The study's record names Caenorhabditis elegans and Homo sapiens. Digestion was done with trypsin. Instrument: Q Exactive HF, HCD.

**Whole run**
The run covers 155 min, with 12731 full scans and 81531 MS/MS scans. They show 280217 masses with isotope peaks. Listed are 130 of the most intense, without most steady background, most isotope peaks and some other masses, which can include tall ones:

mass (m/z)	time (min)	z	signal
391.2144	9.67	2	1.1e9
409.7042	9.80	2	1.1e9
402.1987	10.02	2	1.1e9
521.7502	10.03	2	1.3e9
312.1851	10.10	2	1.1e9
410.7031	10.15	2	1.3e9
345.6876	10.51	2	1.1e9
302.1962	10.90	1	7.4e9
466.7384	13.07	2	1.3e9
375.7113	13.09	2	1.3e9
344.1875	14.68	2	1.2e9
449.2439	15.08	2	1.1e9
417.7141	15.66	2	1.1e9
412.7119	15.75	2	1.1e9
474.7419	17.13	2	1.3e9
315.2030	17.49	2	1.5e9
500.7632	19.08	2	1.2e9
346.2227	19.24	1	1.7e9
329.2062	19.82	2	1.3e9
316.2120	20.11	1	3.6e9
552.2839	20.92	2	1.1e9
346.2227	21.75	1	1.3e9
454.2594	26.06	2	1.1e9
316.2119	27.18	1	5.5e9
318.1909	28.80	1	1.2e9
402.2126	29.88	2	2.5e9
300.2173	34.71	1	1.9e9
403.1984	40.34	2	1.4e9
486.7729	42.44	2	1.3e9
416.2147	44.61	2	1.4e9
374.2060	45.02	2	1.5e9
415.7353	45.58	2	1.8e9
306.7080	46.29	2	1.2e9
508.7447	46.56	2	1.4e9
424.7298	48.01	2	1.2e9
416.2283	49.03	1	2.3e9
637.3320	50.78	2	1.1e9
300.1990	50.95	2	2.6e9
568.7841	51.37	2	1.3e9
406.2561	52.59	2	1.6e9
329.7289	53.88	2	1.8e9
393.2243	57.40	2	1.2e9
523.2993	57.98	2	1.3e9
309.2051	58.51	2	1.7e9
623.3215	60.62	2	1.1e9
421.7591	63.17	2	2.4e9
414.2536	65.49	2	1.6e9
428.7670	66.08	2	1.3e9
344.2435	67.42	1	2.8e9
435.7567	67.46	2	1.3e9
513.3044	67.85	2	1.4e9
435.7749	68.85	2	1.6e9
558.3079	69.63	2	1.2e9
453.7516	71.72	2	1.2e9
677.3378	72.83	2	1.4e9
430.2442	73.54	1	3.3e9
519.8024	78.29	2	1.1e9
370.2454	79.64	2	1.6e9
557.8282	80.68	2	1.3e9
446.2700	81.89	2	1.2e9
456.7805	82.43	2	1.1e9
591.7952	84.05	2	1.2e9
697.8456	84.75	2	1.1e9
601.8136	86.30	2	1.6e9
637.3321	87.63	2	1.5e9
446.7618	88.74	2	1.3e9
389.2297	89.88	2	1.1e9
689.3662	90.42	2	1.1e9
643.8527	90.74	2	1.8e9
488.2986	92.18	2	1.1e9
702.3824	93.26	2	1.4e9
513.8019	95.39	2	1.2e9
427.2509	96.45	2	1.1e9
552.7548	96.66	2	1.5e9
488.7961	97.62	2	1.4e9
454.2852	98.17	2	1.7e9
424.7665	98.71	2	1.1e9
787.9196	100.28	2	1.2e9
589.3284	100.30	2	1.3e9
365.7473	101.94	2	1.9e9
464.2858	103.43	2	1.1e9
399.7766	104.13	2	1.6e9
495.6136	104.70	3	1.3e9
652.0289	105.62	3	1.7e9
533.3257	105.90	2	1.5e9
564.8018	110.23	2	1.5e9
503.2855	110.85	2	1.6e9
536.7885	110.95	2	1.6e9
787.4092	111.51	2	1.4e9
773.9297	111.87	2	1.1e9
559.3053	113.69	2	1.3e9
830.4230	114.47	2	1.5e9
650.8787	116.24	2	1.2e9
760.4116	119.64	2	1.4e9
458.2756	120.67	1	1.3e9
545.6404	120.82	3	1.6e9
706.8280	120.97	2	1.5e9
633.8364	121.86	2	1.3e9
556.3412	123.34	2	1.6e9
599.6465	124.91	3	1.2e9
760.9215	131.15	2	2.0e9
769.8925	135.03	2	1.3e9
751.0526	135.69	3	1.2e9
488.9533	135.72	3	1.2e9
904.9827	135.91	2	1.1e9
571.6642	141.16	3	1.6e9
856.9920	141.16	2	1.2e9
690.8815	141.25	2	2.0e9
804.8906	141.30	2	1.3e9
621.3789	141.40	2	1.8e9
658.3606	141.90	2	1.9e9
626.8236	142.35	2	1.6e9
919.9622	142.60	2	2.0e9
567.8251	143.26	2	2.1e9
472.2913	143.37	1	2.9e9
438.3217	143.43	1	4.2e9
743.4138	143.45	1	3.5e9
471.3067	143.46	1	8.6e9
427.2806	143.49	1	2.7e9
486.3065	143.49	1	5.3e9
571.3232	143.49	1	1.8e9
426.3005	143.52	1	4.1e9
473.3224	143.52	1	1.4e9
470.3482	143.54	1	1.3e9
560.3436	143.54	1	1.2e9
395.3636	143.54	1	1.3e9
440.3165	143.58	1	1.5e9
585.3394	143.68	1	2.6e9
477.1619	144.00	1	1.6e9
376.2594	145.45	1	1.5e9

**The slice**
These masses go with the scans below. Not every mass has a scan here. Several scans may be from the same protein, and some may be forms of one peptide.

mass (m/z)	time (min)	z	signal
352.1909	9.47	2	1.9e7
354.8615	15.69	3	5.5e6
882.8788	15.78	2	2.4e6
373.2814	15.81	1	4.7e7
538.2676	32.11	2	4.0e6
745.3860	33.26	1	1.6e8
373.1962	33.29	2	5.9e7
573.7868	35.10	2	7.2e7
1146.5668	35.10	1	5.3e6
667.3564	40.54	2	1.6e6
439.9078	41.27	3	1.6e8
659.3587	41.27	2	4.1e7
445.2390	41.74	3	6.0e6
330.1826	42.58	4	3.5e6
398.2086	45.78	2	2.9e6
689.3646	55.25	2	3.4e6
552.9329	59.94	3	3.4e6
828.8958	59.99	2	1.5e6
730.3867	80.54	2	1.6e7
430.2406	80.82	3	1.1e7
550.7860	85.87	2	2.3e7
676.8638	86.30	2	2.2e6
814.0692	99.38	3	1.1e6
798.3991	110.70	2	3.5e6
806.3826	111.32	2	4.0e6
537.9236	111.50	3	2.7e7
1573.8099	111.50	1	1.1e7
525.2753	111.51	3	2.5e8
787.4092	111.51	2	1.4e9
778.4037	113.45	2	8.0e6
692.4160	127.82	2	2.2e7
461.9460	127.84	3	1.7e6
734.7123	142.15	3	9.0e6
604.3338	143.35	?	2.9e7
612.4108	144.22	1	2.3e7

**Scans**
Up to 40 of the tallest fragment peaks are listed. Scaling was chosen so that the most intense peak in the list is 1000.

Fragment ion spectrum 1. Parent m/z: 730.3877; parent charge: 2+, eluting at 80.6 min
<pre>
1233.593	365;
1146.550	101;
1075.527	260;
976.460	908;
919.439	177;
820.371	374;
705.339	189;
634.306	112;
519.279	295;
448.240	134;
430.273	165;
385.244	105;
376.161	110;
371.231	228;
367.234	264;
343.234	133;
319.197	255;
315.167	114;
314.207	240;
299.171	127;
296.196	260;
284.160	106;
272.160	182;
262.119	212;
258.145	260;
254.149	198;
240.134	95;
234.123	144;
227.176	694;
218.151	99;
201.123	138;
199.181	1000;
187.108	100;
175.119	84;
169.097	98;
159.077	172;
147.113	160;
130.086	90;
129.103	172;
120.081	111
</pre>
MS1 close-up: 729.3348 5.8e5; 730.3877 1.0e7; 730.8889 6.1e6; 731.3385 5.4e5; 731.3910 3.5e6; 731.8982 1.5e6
Assignment: ILSAVGVDADAETAK, probability 99%
Interpreted peaks: 129.103 y1-H2O | 130.086 y1-NH3 | 147.113 y1 | 159.077 int SA | 199.181 a2 | 201.123 y2-NH3 | 218.151 y2 | 227.176 b2 | 240.134 int SAV-H2O | 254.149 int LSA-H2O | 258.145 int SAV | 272.160 int LSA | 296.196 b3-H2O | 314.207 b3 | 315.167 int SAVG | 319.197 y3 | 367.234 b4-H2O | 371.231 int LSAV | 385.244 b4 | 448.240 y4 | 519.279 y5 | 634.306 y6 | 705.339 y7 | 820.371 y8 | 919.439 y9 | 976.460 y10 | 1075.527 y11 | 1146.550 y12 | 1233.593 y13

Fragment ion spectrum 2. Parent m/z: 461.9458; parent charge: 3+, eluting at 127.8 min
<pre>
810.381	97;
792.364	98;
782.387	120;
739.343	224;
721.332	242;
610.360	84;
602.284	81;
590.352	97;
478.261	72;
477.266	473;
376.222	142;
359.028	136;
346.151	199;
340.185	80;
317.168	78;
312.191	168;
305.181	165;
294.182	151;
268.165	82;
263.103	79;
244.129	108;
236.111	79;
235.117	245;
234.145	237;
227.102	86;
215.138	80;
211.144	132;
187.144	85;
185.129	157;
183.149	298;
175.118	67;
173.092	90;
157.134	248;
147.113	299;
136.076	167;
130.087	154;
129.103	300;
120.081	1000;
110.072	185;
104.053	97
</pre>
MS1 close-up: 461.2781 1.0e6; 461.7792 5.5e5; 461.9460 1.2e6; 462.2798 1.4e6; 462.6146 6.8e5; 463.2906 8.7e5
Assignment: LAPITLNAITAASK, probability 99%
Interpreted peaks: 129.103 y1-H2O | 130.087 y1-NH3 | 147.113 y1 | 157.134 a2 | 185.129 b2 | 234.145 y2 | 244.129 int TAA | 294.182 int PIT-H2O | 305.181 y3 | 312.191 int PIT | 376.222 y4 | 477.266 y5 | 590.352 y6 | 610.360 int PITLNA

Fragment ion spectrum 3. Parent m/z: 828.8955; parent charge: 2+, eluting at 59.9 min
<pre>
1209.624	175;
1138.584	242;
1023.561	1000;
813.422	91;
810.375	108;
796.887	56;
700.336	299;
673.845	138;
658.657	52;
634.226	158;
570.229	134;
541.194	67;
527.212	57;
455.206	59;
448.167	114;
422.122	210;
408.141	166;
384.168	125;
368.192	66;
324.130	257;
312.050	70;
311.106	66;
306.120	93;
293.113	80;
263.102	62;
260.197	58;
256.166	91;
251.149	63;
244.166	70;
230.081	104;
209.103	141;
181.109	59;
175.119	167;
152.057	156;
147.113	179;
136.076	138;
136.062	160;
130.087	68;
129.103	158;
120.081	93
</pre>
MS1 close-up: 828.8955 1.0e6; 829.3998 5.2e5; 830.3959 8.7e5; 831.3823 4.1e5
Assignment: YM[Oxidation]HADPILPNANER, probability 99%
Interpreted peaks: 136.076 Y immonium | 175.119 y1 | 181.109 int HA-CO | 209.103 int HA | 311.106 b2 | 324.130 int HAD | 384.168 b3-CH4SO | 448.167 b3 | 455.206 b4-CH4SO | 570.229 b5-CH4SO | 634.226 b5 | 673.845 y12^2 | 700.336 y6 | 813.422 y7 | 1023.561 y9 | 1138.584 y10 | 1209.624 y11

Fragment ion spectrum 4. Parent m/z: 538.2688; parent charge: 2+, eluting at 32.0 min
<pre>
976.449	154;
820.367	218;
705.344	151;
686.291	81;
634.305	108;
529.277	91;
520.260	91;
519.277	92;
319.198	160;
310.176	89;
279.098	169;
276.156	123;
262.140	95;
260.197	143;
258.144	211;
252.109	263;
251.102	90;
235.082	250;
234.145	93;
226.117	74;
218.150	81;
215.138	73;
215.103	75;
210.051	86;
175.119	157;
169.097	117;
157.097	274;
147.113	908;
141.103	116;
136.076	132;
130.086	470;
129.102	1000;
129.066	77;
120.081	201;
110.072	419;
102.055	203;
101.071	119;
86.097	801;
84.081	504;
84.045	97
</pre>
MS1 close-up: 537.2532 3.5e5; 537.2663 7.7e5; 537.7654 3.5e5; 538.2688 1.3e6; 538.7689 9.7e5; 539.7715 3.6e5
Relative to scan 1, this peptide measures about 384.24 Da lighter. The peaks in common include scan 1's y1, y2, y3, y5, y6, y7 and y8.
Assignment: VGVDADAETAK, probability 99%
Interpreted peaks: 84.045 E-H2O immonium | 84.081 K-NH3 immonium | 102.055 E immonium | 129.102 a2 | 130.086 y1-NH3 | 147.113 y1 | 157.097 b2 | 215.103 int VD | 218.150 y2 | 319.198 y3 | 519.277 y5 | 634.305 y6 | 705.344 y7 | 820.367 y8

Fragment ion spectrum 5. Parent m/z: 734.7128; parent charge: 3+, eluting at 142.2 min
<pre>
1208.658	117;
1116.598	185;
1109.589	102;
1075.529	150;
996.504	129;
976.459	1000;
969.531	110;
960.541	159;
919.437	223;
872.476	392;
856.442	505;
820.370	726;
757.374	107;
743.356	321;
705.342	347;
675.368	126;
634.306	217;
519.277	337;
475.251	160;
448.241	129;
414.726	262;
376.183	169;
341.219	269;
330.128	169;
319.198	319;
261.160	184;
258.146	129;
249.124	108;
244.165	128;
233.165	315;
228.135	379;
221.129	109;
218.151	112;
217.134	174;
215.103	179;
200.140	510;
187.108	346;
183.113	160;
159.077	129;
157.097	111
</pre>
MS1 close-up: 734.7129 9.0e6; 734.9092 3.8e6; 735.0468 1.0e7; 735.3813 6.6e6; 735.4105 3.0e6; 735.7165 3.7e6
Against scan 1, this peptide measures about 742.36 Da heavier. Shared peaks include scan 1's y4, y5, y6, y7, y8, y9, y10 and y11. Shifted by that mass: scan 1's b2 to 969.531 (b8 here).
Assignment: VDDLK[Carboxymethyl]NILSAVGVDADAETAK, probability 70%
Interpreted peaks: 157.097 int VG | 159.077 int SA | 187.108 a2 | 200.140 y2-H2O | 215.103 b2 | 218.151 y2 | 228.135 int NI | 258.146 int SAV | 319.198 y3 | 330.128 b3 | 341.219 int NIL | 448.241 y4 | 519.277 y5 | 634.306 y6 | 705.342 y7 | 743.356 b6 | 820.370 y8 | 856.442 b7 | 919.437 y9 | 969.531 b8 | 976.459 y10 | 1075.529 y11 | 1109.589 b10-H2O | 1208.658 b11-H2O

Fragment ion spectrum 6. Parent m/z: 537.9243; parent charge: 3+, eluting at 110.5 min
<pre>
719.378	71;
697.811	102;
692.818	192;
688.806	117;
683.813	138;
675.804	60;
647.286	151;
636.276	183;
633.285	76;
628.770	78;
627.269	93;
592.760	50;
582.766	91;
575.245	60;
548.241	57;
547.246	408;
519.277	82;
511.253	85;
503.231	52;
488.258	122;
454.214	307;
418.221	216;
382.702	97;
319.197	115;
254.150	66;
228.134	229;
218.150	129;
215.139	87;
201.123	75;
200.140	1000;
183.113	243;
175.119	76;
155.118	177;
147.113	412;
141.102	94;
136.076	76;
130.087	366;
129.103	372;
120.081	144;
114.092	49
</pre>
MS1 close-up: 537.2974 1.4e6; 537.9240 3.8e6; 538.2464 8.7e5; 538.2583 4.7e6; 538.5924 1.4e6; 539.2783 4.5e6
Assignment: NILSAVGVDADAETAK with a calcium ion in place of two protons (+37.947 Da); the site is not settled, probability 40%
Interpreted peaks: 129.103 y1-H2O | 130.087 y1-NH3 | 147.113 y1 | 200.140 a2 | 201.123 y2-NH3 | 218.150 y2 | 228.134 b2 | 319.197 y3 | 519.277 y5 | 548.241 y11-H2O^2 | 592.760 y12^2 | 627.269 y13-H2O^2 | 636.276 y13^2 | 683.813 y14-H2O^2 | 692.818 y14^2

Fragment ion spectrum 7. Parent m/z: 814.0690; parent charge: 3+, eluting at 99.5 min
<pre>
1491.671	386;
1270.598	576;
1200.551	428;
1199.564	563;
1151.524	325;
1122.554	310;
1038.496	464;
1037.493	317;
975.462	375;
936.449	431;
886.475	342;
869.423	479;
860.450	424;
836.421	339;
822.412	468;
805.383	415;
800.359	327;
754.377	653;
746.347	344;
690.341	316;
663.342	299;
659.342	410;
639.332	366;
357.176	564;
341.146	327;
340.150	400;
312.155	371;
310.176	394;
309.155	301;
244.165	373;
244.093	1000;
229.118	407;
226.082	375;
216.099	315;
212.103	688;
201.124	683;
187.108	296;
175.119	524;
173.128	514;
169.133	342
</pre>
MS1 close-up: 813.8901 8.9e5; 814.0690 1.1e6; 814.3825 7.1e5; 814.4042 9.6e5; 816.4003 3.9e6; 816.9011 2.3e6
Assignment: QLGATGPPGGIPNENTNYENLQR, probability 90%
Interpreted peaks: 175.119 y1 | 212.103 int PGG | 309.155 int GPPG | 341.146 int PNE | 357.176 int ENL | 659.342 y5 | 746.347 y12^2 | 805.383 y6-NH3 | 822.412 y6 | 836.421 b10 | 936.449 y7 | 1037.493 y8 | 1151.524 y9 | 1491.671 y12

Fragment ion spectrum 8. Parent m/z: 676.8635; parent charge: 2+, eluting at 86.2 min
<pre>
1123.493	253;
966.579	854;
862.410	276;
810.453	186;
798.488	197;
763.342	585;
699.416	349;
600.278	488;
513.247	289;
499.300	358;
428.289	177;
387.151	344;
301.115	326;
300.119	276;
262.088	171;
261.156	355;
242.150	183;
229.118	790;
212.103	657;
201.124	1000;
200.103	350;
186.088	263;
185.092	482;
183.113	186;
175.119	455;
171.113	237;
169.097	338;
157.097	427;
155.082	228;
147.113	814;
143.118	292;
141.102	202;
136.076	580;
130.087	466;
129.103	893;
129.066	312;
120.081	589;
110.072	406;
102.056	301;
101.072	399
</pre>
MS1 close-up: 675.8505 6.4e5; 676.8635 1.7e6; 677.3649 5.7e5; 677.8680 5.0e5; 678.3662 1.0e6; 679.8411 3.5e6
Assignment: SPSDPAVTVPGGLR, probability 90%
Interpreted peaks: 157.097 a2 | 175.119 y1 | 185.092 b2 | 212.103 int PGG | 300.119 int PSD | 387.151 b4 | 499.300 y5 | 699.416 y7 | 798.488 y8 | 966.579 y10

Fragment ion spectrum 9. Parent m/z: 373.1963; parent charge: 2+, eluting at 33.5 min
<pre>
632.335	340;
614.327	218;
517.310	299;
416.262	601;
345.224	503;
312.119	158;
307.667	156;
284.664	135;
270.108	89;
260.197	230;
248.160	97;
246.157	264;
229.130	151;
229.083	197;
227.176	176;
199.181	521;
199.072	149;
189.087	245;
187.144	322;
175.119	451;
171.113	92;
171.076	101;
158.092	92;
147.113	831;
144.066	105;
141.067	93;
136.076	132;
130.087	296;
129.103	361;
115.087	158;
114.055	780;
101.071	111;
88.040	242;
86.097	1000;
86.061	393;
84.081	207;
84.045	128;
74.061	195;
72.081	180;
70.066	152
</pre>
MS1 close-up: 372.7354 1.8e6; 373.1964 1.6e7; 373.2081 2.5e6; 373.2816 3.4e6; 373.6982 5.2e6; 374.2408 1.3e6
Assignment: [Acetyl]-ADTAVAR, probability 99%
Interpreted peaks: 72.081 V immonium | 74.061 T immonium | 86.061 a1 | 88.040 D immonium | 114.055 b1 | 158.092 y1-NH3 | 171.113 int AV | 175.119 y1 | 229.083 b2 | 229.130 y2-NH3 | 246.157 y2 | 307.667 y6-H2O^2 | 312.119 b3-H2O | 345.224 y3 | 416.262 y4 | 517.310 y5 | 614.327 y6-H2O | 632.335 y6

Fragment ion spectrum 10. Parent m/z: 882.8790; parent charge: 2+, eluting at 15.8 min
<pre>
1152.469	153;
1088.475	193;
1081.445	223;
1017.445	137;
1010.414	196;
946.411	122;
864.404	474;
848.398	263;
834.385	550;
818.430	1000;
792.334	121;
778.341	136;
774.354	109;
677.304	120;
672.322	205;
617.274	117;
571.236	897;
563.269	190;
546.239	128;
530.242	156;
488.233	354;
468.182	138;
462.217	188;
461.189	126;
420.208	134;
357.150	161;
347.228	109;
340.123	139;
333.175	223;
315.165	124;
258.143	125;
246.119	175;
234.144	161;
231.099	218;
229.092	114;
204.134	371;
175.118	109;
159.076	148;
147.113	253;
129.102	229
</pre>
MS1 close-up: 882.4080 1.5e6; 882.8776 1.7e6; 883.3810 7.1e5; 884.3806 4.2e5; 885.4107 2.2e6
Assignment: GGNQQQAAAM[Oxidation]DQEDASK, probability 99%
Interpreted peaks: 129.102 y1-H2O | 147.113 y1 | 229.092 b3 | 234.144 y2 | 340.123 b4-NH3 | 357.150 b4 | 420.208 y4 | 461.189 y8-H2O^2 | 468.182 b5-NH3 | 677.304 y6 | 792.334 y7 | 946.411 y9-CH4SO | 1010.414 y9 | 1017.445 y10-CH4SO | 1081.445 y10 | 1088.475 y11-CH4SO | 1152.469 y11

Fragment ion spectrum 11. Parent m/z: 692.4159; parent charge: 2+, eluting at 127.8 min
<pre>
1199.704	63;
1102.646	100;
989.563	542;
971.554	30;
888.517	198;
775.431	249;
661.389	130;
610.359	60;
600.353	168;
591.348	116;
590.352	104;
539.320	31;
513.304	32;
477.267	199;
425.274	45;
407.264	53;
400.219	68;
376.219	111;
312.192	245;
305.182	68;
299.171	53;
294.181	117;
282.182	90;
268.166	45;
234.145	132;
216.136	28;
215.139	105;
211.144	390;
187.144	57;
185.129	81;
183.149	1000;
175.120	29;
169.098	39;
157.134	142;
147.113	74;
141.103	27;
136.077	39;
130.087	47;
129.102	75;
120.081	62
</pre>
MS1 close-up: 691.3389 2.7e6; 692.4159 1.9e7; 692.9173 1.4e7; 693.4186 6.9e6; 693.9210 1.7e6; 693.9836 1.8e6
Same neutral mass as scan 2, at another charge and at about the same time. Recurring here: that scan's b2, y1, y2, y3, y4, y5 and y6.
Assignment: LAPITLNAITAASK, probability 99%
Interpreted peaks: 129.102 y1-H2O | 130.087 y1-NH3 | 141.103 int AP-CO | 147.113 y1 | 157.134 a2 | 169.098 int AP | 183.149 int PI-CO | 185.129 b2 | 187.144 int IT-CO | 211.144 int PI | 215.139 int IT | 216.136 y2-H2O | 234.145 y2 | 282.182 b3 | 294.181 int PIT-H2O | 299.171 int LNA | 305.182 y3 | 312.192 int PIT | 376.219 y4 | 400.219 int TLNA | 425.274 int PITL | 477.267 y5 | 539.320 int PITLN | 590.352 y6 | 591.348 y12-H2O^2 | 600.353 y12^2 | 610.359 int PITLNA | 661.389 y7 | 775.431 y8 | 888.517 y9 | 971.554 y10-H2O | 989.563 y10 | 1102.646 y11 | 1199.704 y12

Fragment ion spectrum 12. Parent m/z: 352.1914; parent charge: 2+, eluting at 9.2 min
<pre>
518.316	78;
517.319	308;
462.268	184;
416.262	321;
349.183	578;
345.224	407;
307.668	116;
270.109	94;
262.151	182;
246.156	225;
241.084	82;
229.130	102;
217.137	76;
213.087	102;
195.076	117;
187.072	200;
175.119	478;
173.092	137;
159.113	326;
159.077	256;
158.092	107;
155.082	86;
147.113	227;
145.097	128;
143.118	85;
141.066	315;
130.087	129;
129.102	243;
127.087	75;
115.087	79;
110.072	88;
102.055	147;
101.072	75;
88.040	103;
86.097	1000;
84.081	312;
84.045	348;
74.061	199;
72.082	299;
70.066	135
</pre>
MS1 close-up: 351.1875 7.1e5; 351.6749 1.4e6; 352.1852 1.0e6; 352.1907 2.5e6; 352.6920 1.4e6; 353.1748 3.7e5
Relative to scan 9, this peptide measures about 42.01 Da lighter. Shared peaks include that scan's y1, y2, y3 and y4. Shifted by that mass: that scan's b2 to 187.072.
Assignment: ADTAVAR, probability 95%
Interpreted peaks: 72.082 V immonium | 74.061 T immonium | 88.040 D immonium | 158.092 y1-NH3 | 159.077 a2 | 175.119 y1 | 187.072 b2 | 229.130 y2-NH3 | 246.156 y2 | 270.109 b3-H2O | 307.668 y6-H2O^2 | 345.224 y3 | 416.262 y4

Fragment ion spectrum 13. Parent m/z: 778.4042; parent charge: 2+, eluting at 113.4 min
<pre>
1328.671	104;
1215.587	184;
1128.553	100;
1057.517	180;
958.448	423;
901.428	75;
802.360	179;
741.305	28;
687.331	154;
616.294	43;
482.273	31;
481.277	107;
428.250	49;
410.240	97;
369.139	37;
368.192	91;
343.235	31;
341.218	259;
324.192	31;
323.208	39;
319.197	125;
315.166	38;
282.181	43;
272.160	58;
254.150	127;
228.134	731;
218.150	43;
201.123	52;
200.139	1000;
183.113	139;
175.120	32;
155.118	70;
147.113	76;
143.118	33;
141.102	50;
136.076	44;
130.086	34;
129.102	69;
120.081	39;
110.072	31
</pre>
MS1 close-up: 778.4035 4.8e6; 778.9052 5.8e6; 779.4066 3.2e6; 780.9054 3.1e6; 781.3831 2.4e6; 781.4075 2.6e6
Against scan 1, this peptide measures about 96.03 Da heavier. Shared peaks include that scan's y1, y2 and y3.
Assignment: NILSAVGVDAD[Dehydrated]AETAK, probability 75%; alternatively NILSAVGVDADAE[Dehydrated]TAK, probability 10%
Positional isomers that this scan does not fully resolve.
Interpreted peaks (best match): 129.102 y1-H2O | 130.086 y1-NH3 | 147.113 y1 | 200.139 a2 | 201.123 y2-NH3 | 218.150 y2 | 228.134 b2 | 254.150 int LSA-H2O | 272.160 int LSA | 315.166 int SAVG | 319.197 y3 | 323.208 b3-H2O | 324.192 b3-NH3 | 341.218 b3 | 369.139 int AD[Dehydrated]AE | 410.240 b4-H2O | 428.250 b4 | 481.277 b5-H2O | 616.294 y6 | 687.331 y7 | 802.360 y8 | 901.428 y9 | 958.448 y10 | 1057.517 y11 | 1128.553 y12 | 1215.587 y13 | 1328.671 y14

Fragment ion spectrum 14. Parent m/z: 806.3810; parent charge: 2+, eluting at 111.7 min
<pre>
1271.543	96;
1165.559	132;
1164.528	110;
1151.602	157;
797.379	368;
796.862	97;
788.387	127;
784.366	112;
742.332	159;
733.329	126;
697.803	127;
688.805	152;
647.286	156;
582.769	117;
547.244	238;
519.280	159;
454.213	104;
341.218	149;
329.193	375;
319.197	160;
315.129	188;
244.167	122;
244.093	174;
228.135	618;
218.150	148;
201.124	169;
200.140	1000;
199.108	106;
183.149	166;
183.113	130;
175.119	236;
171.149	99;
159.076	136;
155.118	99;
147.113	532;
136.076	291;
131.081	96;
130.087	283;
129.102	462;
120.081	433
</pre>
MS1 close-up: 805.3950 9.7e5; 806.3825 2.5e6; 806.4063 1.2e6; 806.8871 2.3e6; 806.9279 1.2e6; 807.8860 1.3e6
Assignment: NILSAVGVDADAETAK with a calcium ion in place of two protons (+37.947 Da); the site is not settled, probability 40%
Interpreted peaks: 129.102 y1-H2O | 130.087 y1-NH3 | 131.081 int SA-CO | 147.113 y1 | 159.076 int SA | 200.140 a2 | 201.124 y2-NH3 | 218.150 y2 | 228.135 b2 | 319.197 y3 | 341.218 b3 | 519.280 y5 | 797.379 precursor-H2O^2 | 1164.528 b12 | 1271.543 y13

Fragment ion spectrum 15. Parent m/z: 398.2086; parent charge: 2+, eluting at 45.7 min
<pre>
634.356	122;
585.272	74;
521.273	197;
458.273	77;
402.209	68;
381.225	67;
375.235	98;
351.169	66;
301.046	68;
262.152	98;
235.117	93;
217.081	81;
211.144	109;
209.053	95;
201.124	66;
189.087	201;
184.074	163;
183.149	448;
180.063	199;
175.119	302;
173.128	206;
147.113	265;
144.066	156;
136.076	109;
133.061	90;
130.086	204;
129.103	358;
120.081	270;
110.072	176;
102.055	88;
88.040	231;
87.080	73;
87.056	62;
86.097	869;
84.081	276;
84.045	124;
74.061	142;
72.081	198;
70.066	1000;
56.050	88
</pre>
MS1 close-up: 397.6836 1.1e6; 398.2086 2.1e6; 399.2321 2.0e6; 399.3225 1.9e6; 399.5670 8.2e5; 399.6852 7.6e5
Assignment: unknown

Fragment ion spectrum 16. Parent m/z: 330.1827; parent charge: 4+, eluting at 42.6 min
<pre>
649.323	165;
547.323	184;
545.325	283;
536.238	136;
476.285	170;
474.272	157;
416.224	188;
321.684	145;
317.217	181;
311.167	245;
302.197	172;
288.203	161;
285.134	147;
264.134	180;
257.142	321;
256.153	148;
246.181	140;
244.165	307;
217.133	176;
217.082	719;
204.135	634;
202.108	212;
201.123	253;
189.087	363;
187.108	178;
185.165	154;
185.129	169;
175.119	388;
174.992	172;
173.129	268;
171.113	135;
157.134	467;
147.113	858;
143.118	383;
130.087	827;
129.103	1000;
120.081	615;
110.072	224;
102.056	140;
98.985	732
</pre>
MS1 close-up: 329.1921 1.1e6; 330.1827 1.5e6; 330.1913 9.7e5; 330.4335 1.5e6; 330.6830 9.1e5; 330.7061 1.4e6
Assignment: FHHNIPPSALGK, probability 99%
Interpreted peaks: 110.072 H immonium | 120.081 F immonium | 129.103 y1-H2O | 130.087 y1-NH3 | 147.113 y1 | 187.108 y2-NH3 | 204.135 y2 | 257.142 a2 | 285.134 b2 | 317.217 y3 | 536.238 b4 | 649.323 b5

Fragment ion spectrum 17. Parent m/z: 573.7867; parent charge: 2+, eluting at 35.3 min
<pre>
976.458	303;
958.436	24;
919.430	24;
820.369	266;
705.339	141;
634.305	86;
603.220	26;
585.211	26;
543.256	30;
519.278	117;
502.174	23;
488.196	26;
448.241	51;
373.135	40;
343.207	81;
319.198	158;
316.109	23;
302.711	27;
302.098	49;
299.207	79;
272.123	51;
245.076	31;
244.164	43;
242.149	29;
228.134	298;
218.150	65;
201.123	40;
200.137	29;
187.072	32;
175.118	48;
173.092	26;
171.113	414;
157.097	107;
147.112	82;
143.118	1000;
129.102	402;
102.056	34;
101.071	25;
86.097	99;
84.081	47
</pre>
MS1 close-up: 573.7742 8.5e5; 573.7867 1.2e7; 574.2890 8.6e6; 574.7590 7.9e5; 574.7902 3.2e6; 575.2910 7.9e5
Against scan 4, the neutral mass is about 71.04 Da heavier. Recurring here: scan 4's y1, y2, y3, y5, y6, y7 and y8. Moved by the same mass: that scan's b2 to 228.134 (b3 here).
Assignment: AVGVDADAETAK, probability 99%
Interpreted peaks: 84.081 K-NH3 immonium | 102.056 E immonium | 129.102 y1-H2O | 143.118 a2 | 147.112 y1 | 157.097 int VG | 171.113 b2 | 173.092 int TA | 187.072 int DA | 200.137 a3 | 201.123 y2-NH3 | 218.150 y2 | 228.134 b3 | 272.123 int GVD | 302.098 int DAD | 319.198 y3 | 373.135 int DADA | 448.241 y4 | 519.278 y5 | 634.305 y6 | 705.339 y7 | 820.369 y8 | 919.430 y9 | 976.458 y10

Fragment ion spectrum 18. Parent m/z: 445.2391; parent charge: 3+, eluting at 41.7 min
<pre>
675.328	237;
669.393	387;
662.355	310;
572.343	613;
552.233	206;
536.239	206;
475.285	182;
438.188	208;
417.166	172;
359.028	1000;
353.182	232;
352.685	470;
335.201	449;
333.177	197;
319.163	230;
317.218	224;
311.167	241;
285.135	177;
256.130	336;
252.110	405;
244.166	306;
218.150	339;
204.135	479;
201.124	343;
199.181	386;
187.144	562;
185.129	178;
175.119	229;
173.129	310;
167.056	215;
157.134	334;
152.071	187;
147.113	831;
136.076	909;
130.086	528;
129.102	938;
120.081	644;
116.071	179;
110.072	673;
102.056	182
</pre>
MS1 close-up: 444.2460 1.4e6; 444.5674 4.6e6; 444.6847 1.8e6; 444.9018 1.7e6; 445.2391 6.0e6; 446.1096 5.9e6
Compared with scan 16, this peptide measures about 15.99 Da heavier. Recurring here: that scan's b2, y1, y2 and y3. Shifted by that mass: scan 16's b4 to 552.233.
Assignment: FHH[Oxidation]NIPPSALGK, probability 70%; alternatively FH[Oxidation]HNIPPSALGK, probability 5%
Positional isomers that this scan does not fully resolve.
Interpreted peaks (best match): 110.072 H immonium | 120.081 F immonium | 129.102 y1-H2O | 130.086 y1-NH3 | 147.113 y1 | 204.135 y2 | 256.130 int PSA | 285.135 b2 | 317.218 y3 | 335.201 y7^2 | 353.182 int PPSA | 438.188 b3 | 475.285 y5 | 552.233 b4 | 572.343 y6 | 669.393 y7

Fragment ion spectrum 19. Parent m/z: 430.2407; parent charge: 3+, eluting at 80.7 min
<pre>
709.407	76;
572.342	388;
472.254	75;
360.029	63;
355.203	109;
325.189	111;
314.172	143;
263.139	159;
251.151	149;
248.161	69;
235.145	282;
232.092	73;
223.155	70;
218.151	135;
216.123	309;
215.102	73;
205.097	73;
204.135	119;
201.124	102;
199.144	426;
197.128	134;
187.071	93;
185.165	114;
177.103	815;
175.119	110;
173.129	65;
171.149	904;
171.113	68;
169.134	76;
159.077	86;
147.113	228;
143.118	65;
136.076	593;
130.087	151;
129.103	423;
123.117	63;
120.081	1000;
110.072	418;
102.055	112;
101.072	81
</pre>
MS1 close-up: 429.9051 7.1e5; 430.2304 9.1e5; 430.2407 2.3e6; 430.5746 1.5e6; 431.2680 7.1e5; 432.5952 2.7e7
Assignment: GFYVLHPVQTK, probability 99%
Interpreted peaks: 101.072 Q immonium | 110.072 H immonium | 120.081 F immonium | 129.103 y1-H2O | 130.087 y1-NH3 | 136.076 Y immonium | 147.113 y1 | 169.134 int PV-CO | 177.103 a2 | 197.128 int PV | 205.097 b2 | 223.155 int LH-CO | 235.145 int YV-CO | 248.161 y2 | 251.151 int LH | 263.139 int YV | 325.189 int PVQ | 355.203 y6^2 | 572.342 y5 | 709.407 y6

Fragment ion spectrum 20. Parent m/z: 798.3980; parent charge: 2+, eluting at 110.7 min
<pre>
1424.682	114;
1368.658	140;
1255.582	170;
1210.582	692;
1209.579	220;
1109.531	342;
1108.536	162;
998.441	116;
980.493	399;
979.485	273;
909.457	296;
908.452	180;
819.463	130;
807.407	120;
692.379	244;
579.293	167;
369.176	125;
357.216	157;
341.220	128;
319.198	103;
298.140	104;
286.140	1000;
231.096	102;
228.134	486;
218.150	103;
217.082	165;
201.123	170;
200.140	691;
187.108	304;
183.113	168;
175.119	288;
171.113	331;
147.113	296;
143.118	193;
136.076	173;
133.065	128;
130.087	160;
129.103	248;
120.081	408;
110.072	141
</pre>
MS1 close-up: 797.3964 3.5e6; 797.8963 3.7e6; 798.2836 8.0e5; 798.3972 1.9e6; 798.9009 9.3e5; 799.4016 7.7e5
Assignment: NILSAVGVDADAETAK with a sodium ion in place of a proton (+21.982 Da); the site is not settled, probability 40%
Interpreted peaks: 129.103 y1-H2O | 130.087 y1-NH3 | 147.113 y1 | 200.140 a2 | 201.123 y2-NH3 | 218.150 y2 | 228.134 b2 | 319.198 y3 | 341.220 b3 | 998.441 y10 | 1255.582 y13 | 1368.658 y14

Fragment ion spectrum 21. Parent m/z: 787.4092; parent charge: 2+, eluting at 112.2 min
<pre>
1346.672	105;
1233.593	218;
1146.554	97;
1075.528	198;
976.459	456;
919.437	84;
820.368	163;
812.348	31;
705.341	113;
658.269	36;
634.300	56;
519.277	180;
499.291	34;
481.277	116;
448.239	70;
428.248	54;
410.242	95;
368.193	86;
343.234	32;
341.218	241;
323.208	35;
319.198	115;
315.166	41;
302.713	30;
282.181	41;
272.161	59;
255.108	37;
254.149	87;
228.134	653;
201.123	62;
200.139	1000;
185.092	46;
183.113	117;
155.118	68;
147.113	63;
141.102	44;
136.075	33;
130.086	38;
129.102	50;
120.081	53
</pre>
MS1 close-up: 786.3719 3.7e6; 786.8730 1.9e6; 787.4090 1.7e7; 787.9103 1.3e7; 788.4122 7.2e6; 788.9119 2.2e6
Relative to scan 1, the neutral mass is about 114.04 Da heavier. The peaks in common include scan 1's y6, y7, y8, y9, y10, y11, y12 and y13. Shifted by that mass: that scan's b2 to 341.218 (b3 here), b3 to 428.248 (b4 here), b4 to 499.291 (b5 here).
Assignment: NILSAVGVDADAETAK, probability 99%
Interpreted peaks: 129.102 y1-H2O | 130.086 y1-NH3 | 147.113 y1 | 200.139 a2 | 201.123 y2-NH3 | 228.134 b2 | 254.149 int LSA-H2O | 272.161 int LSA | 315.166 int SAVG | 319.198 y3 | 323.208 b3-H2O | 341.218 b3 | 410.242 b4-H2O | 428.248 b4 | 448.239 y4 | 481.277 b5-H2O | 499.291 b5 | 519.277 y5 | 634.300 y6 | 705.341 y7 | 820.368 y8 | 919.437 y9 | 976.459 y10 | 1075.528 y11 | 1146.554 y12 | 1233.593 y13 | 1346.672 y14

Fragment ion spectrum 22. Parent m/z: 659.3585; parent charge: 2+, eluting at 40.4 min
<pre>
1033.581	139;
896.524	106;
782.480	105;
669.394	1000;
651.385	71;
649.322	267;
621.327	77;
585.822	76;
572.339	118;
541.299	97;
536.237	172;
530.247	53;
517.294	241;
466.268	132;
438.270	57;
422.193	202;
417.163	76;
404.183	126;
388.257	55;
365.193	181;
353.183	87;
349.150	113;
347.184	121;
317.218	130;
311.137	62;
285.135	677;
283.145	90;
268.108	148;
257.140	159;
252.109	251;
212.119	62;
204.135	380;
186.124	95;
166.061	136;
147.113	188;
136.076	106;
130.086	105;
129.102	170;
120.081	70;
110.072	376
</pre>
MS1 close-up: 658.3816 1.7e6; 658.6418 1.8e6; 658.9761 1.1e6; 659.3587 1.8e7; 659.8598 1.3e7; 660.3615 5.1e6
The same neutral mass as scan 16, at another charge, but 2 min earlier. The peaks in common include scan 16's b2, b4, b5, y1, y2 and y3.
Assignment: FHHNIPPSALGK, probability 99%
Interpreted peaks: 110.072 H immonium | 120.081 F immonium | 129.102 y1-H2O | 130.086 y1-NH3 | 147.113 y1 | 186.124 y2-H2O | 204.135 y2 | 252.109 int HN | 257.140 a2 | 285.135 b2 | 317.218 y3 | 353.183 int PPSA | 365.193 int HNI | 388.257 y4 | 404.183 b3-H2O | 422.193 b3 | 466.268 int PPSAL | 517.294 y10^2 | 536.237 b4 | 572.339 y6 | 585.822 y11^2 | 621.327 a5 | 649.322 b5 | 651.385 y7-H2O | 669.394 y7 | 782.480 y8 | 896.524 y9 | 1033.581 y10

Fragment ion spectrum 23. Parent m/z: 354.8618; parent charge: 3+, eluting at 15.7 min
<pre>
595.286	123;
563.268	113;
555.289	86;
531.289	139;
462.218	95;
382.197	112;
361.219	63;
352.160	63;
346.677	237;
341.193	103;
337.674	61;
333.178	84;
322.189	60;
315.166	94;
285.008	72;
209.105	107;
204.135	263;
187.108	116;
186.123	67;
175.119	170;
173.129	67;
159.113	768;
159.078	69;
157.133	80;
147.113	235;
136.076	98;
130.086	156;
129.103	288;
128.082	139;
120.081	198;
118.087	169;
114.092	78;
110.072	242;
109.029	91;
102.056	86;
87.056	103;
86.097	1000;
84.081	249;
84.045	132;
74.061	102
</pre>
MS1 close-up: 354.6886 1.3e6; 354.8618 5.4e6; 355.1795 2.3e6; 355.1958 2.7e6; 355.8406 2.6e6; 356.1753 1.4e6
Assignment: VSLAVTDTEK, probability 70%
Interpreted peaks: 74.061 y1^2 | 84.045 E-H2O immonium | 84.081 K-NH3 immonium | 86.097 L/I immonium | 102.056 E immonium | 129.103 y1-H2O | 130.086 y1-NH3 | 147.113 y1 | 159.113 a2 | 187.108 b2 | 337.674 y6-H2O^2 | 346.677 y6^2 | 382.197 y7^2

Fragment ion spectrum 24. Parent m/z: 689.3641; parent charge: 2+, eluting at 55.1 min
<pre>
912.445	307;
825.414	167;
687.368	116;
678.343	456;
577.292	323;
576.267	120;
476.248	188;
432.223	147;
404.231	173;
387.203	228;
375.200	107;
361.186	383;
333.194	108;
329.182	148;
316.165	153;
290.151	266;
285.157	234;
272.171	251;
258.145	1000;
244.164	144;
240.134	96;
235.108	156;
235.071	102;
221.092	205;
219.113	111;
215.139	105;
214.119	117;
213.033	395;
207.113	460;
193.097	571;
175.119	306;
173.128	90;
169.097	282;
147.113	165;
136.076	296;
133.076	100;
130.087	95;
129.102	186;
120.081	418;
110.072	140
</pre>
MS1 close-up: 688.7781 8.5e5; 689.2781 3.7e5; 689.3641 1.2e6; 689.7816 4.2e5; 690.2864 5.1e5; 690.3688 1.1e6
Assignment: unknown

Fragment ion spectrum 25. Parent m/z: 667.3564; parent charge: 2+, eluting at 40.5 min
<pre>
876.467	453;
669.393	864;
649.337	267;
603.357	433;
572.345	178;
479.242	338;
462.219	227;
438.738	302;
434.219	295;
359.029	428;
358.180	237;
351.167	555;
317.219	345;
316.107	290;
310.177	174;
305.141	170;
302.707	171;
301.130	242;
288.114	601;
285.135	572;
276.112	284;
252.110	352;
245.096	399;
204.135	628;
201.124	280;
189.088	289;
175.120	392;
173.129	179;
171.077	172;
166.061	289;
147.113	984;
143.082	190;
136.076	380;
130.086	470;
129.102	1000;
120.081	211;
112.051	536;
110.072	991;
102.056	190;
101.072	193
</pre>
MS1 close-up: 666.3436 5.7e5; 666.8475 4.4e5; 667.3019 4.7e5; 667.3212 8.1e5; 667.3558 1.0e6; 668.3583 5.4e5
Against scan 22, the neutral mass is about 16.00 Da heavier. The peaks in common include that scan's b2, y1, y2, y3, y6 and y7.
Assignment: FHH[Oxidation]NIPPSALGK, probability 50%; alternatively FH[Oxidation]HNIPPSALGK, probability 20%
Positional isomers that this scan does not fully resolve.
Interpreted peaks (best match): 110.072 H immonium | 120.081 F immonium | 129.102 y1-H2O | 130.086 y1-NH3 | 147.113 y1 | 204.135 y2 | 285.135 b2 | 317.219 y3 | 572.345 y6 | 669.393 y7

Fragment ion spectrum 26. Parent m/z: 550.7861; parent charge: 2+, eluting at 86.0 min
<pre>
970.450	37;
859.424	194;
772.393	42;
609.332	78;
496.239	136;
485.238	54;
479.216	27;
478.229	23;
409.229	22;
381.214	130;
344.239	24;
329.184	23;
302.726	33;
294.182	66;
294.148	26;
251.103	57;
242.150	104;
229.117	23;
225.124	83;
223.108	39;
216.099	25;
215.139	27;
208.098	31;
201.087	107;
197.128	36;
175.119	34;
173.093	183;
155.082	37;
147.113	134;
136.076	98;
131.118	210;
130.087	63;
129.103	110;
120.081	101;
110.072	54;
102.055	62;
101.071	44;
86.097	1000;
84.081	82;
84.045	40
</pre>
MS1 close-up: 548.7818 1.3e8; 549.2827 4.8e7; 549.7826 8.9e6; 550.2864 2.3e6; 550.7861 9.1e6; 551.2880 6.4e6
Assignment: IQSYIDSFK, probability 99%
Interpreted peaks: 84.045 Q-NH3 immonium | 84.081 K-NH3 immonium | 86.097 L/I immonium | 101.071 Q immonium | 120.081 F immonium | 129.103 y1-H2O | 130.087 y1-NH3 | 136.076 Y immonium | 147.113 y1 | 216.099 int QS | 223.108 int SY-CO | 225.124 b2-NH3 | 229.117 int ID | 242.150 b2 | 251.103 int SY | 294.182 y2 | 329.184 b3 | 381.214 y3 | 478.229 y4-H2O | 479.216 y4-NH3 | 485.238 y8-H2O^2 | 496.239 y4 | 609.332 y5 | 772.393 y6 | 859.424 y7 | 970.450 y8-NH3

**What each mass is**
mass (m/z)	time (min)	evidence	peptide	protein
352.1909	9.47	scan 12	ADTAVAR	rpl-35A
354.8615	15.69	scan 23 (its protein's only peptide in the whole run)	VSLAVTDTEK (uncertain)	ANKRD45, if the peptide is right (rests on one peptide)
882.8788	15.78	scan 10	GGNQQQAAAM[Oxidation]DQEDASK	dars-1
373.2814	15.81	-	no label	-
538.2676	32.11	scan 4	VGVDADAETAK	rplp-2.2
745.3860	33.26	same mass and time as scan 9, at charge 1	[Acetyl]-ADTAVAR	rpl-35A
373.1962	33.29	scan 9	[Acetyl]-ADTAVAR	rpl-35A
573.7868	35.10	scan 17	AVGVDADAETAK	rplp-2.2
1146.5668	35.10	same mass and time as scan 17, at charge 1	AVGVDADAETAK	rplp-2.2
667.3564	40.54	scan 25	FHH[Oxidation]NIPPSALGK (uncertain)	rpl-35A, if the peptide is right
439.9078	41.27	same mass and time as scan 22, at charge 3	FHHNIPPSALGK	rpl-35A
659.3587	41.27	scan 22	FHHNIPPSALGK	rpl-35A
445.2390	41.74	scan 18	FHH[Oxidation]NIPPSALGK (uncertain)	rpl-35A, if the peptide is right
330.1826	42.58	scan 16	FHHNIPPSALGK	rpl-35A
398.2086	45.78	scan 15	no label	-
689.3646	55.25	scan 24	no label	-
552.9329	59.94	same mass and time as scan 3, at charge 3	YM[Oxidation]HADPILPNANER	Secreted protein (O45855)
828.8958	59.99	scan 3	YM[Oxidation]HADPILPNANER	Secreted protein (O45855)
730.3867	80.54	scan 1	ILSAVGVDADAETAK	rplp-2.2
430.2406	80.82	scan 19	GFYVLHPVQTK	Secreted protein (O45855)
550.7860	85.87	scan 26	IQSYIDSFK	dars-1
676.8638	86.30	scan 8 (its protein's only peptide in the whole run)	SPSDPAVTVPGGLR	egg-4 (or a close relative) (rests on one peptide)
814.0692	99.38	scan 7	QLGATGPPGGIPNENTNYENLQR	golg-2
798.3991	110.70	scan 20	NILSAVGVDADAETAK, carrying a sodium ion in place of a proton (+21.982 Da) at an undetermined site (only a guess)	rplp-2.2, if the peptide is right
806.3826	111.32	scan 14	NILSAVGVDADAETAK, carrying a calcium ion in place of two protons (+37.947 Da) at an undetermined site (only a guess)	rplp-2.2, if the peptide is right
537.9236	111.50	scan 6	NILSAVGVDADAETAK + a calcium ion in place of two protons (+37.947 Da) (site open) (only a guess)	rplp-2.2, if the peptide is right
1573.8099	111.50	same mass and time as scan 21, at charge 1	NILSAVGVDADAETAK	rplp-2.2
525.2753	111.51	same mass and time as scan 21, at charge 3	NILSAVGVDADAETAK	rplp-2.2
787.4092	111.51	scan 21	NILSAVGVDADAETAK	rplp-2.2
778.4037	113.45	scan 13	NILSAVGVDAD[Dehydrated]AETAK (site uncertain)	rplp-2.2
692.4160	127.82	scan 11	LAPITLNAITAASK	F27D4.1
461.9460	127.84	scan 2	LAPITLNAITAASK	F27D4.1
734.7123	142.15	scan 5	VDDLK[Carboxymethyl]NILSAVGVDADAETAK (uncertain)	rplp-2.2, if the peptide is right
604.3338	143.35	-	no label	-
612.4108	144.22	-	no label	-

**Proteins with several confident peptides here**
- Scans 1, 4, 13, 17 and 21: 4 peptides of Large ribosomal subunit protein P2 (rplp-2.2, Q9U1X9). These scans cover residues 25-40 of its 110 residues. Scans 5, 6, 14 and 20 may belong here too.
- Scans 3 and 19: 2 peptides of Secreted protein (CELE_T27E7.1, O45855). These scans cover residues 99-112 and 139-149 of its 226 residues.
- Scans 9, 12, 16 and 22: 2 peptides of Large ribosomal subunit protein eL33 (rpl-35A, P49180). These scans cover residues 2-8 and 102-113 of its 124 residues. Scans 18 and 25 may belong here too.
- Scans 10 and 26: 2 peptides of Aspartate--tRNA ligase, cytoplasmic (dars-1, Q03577). These scans cover residues 34-50 and 482-490 of its 531 residues.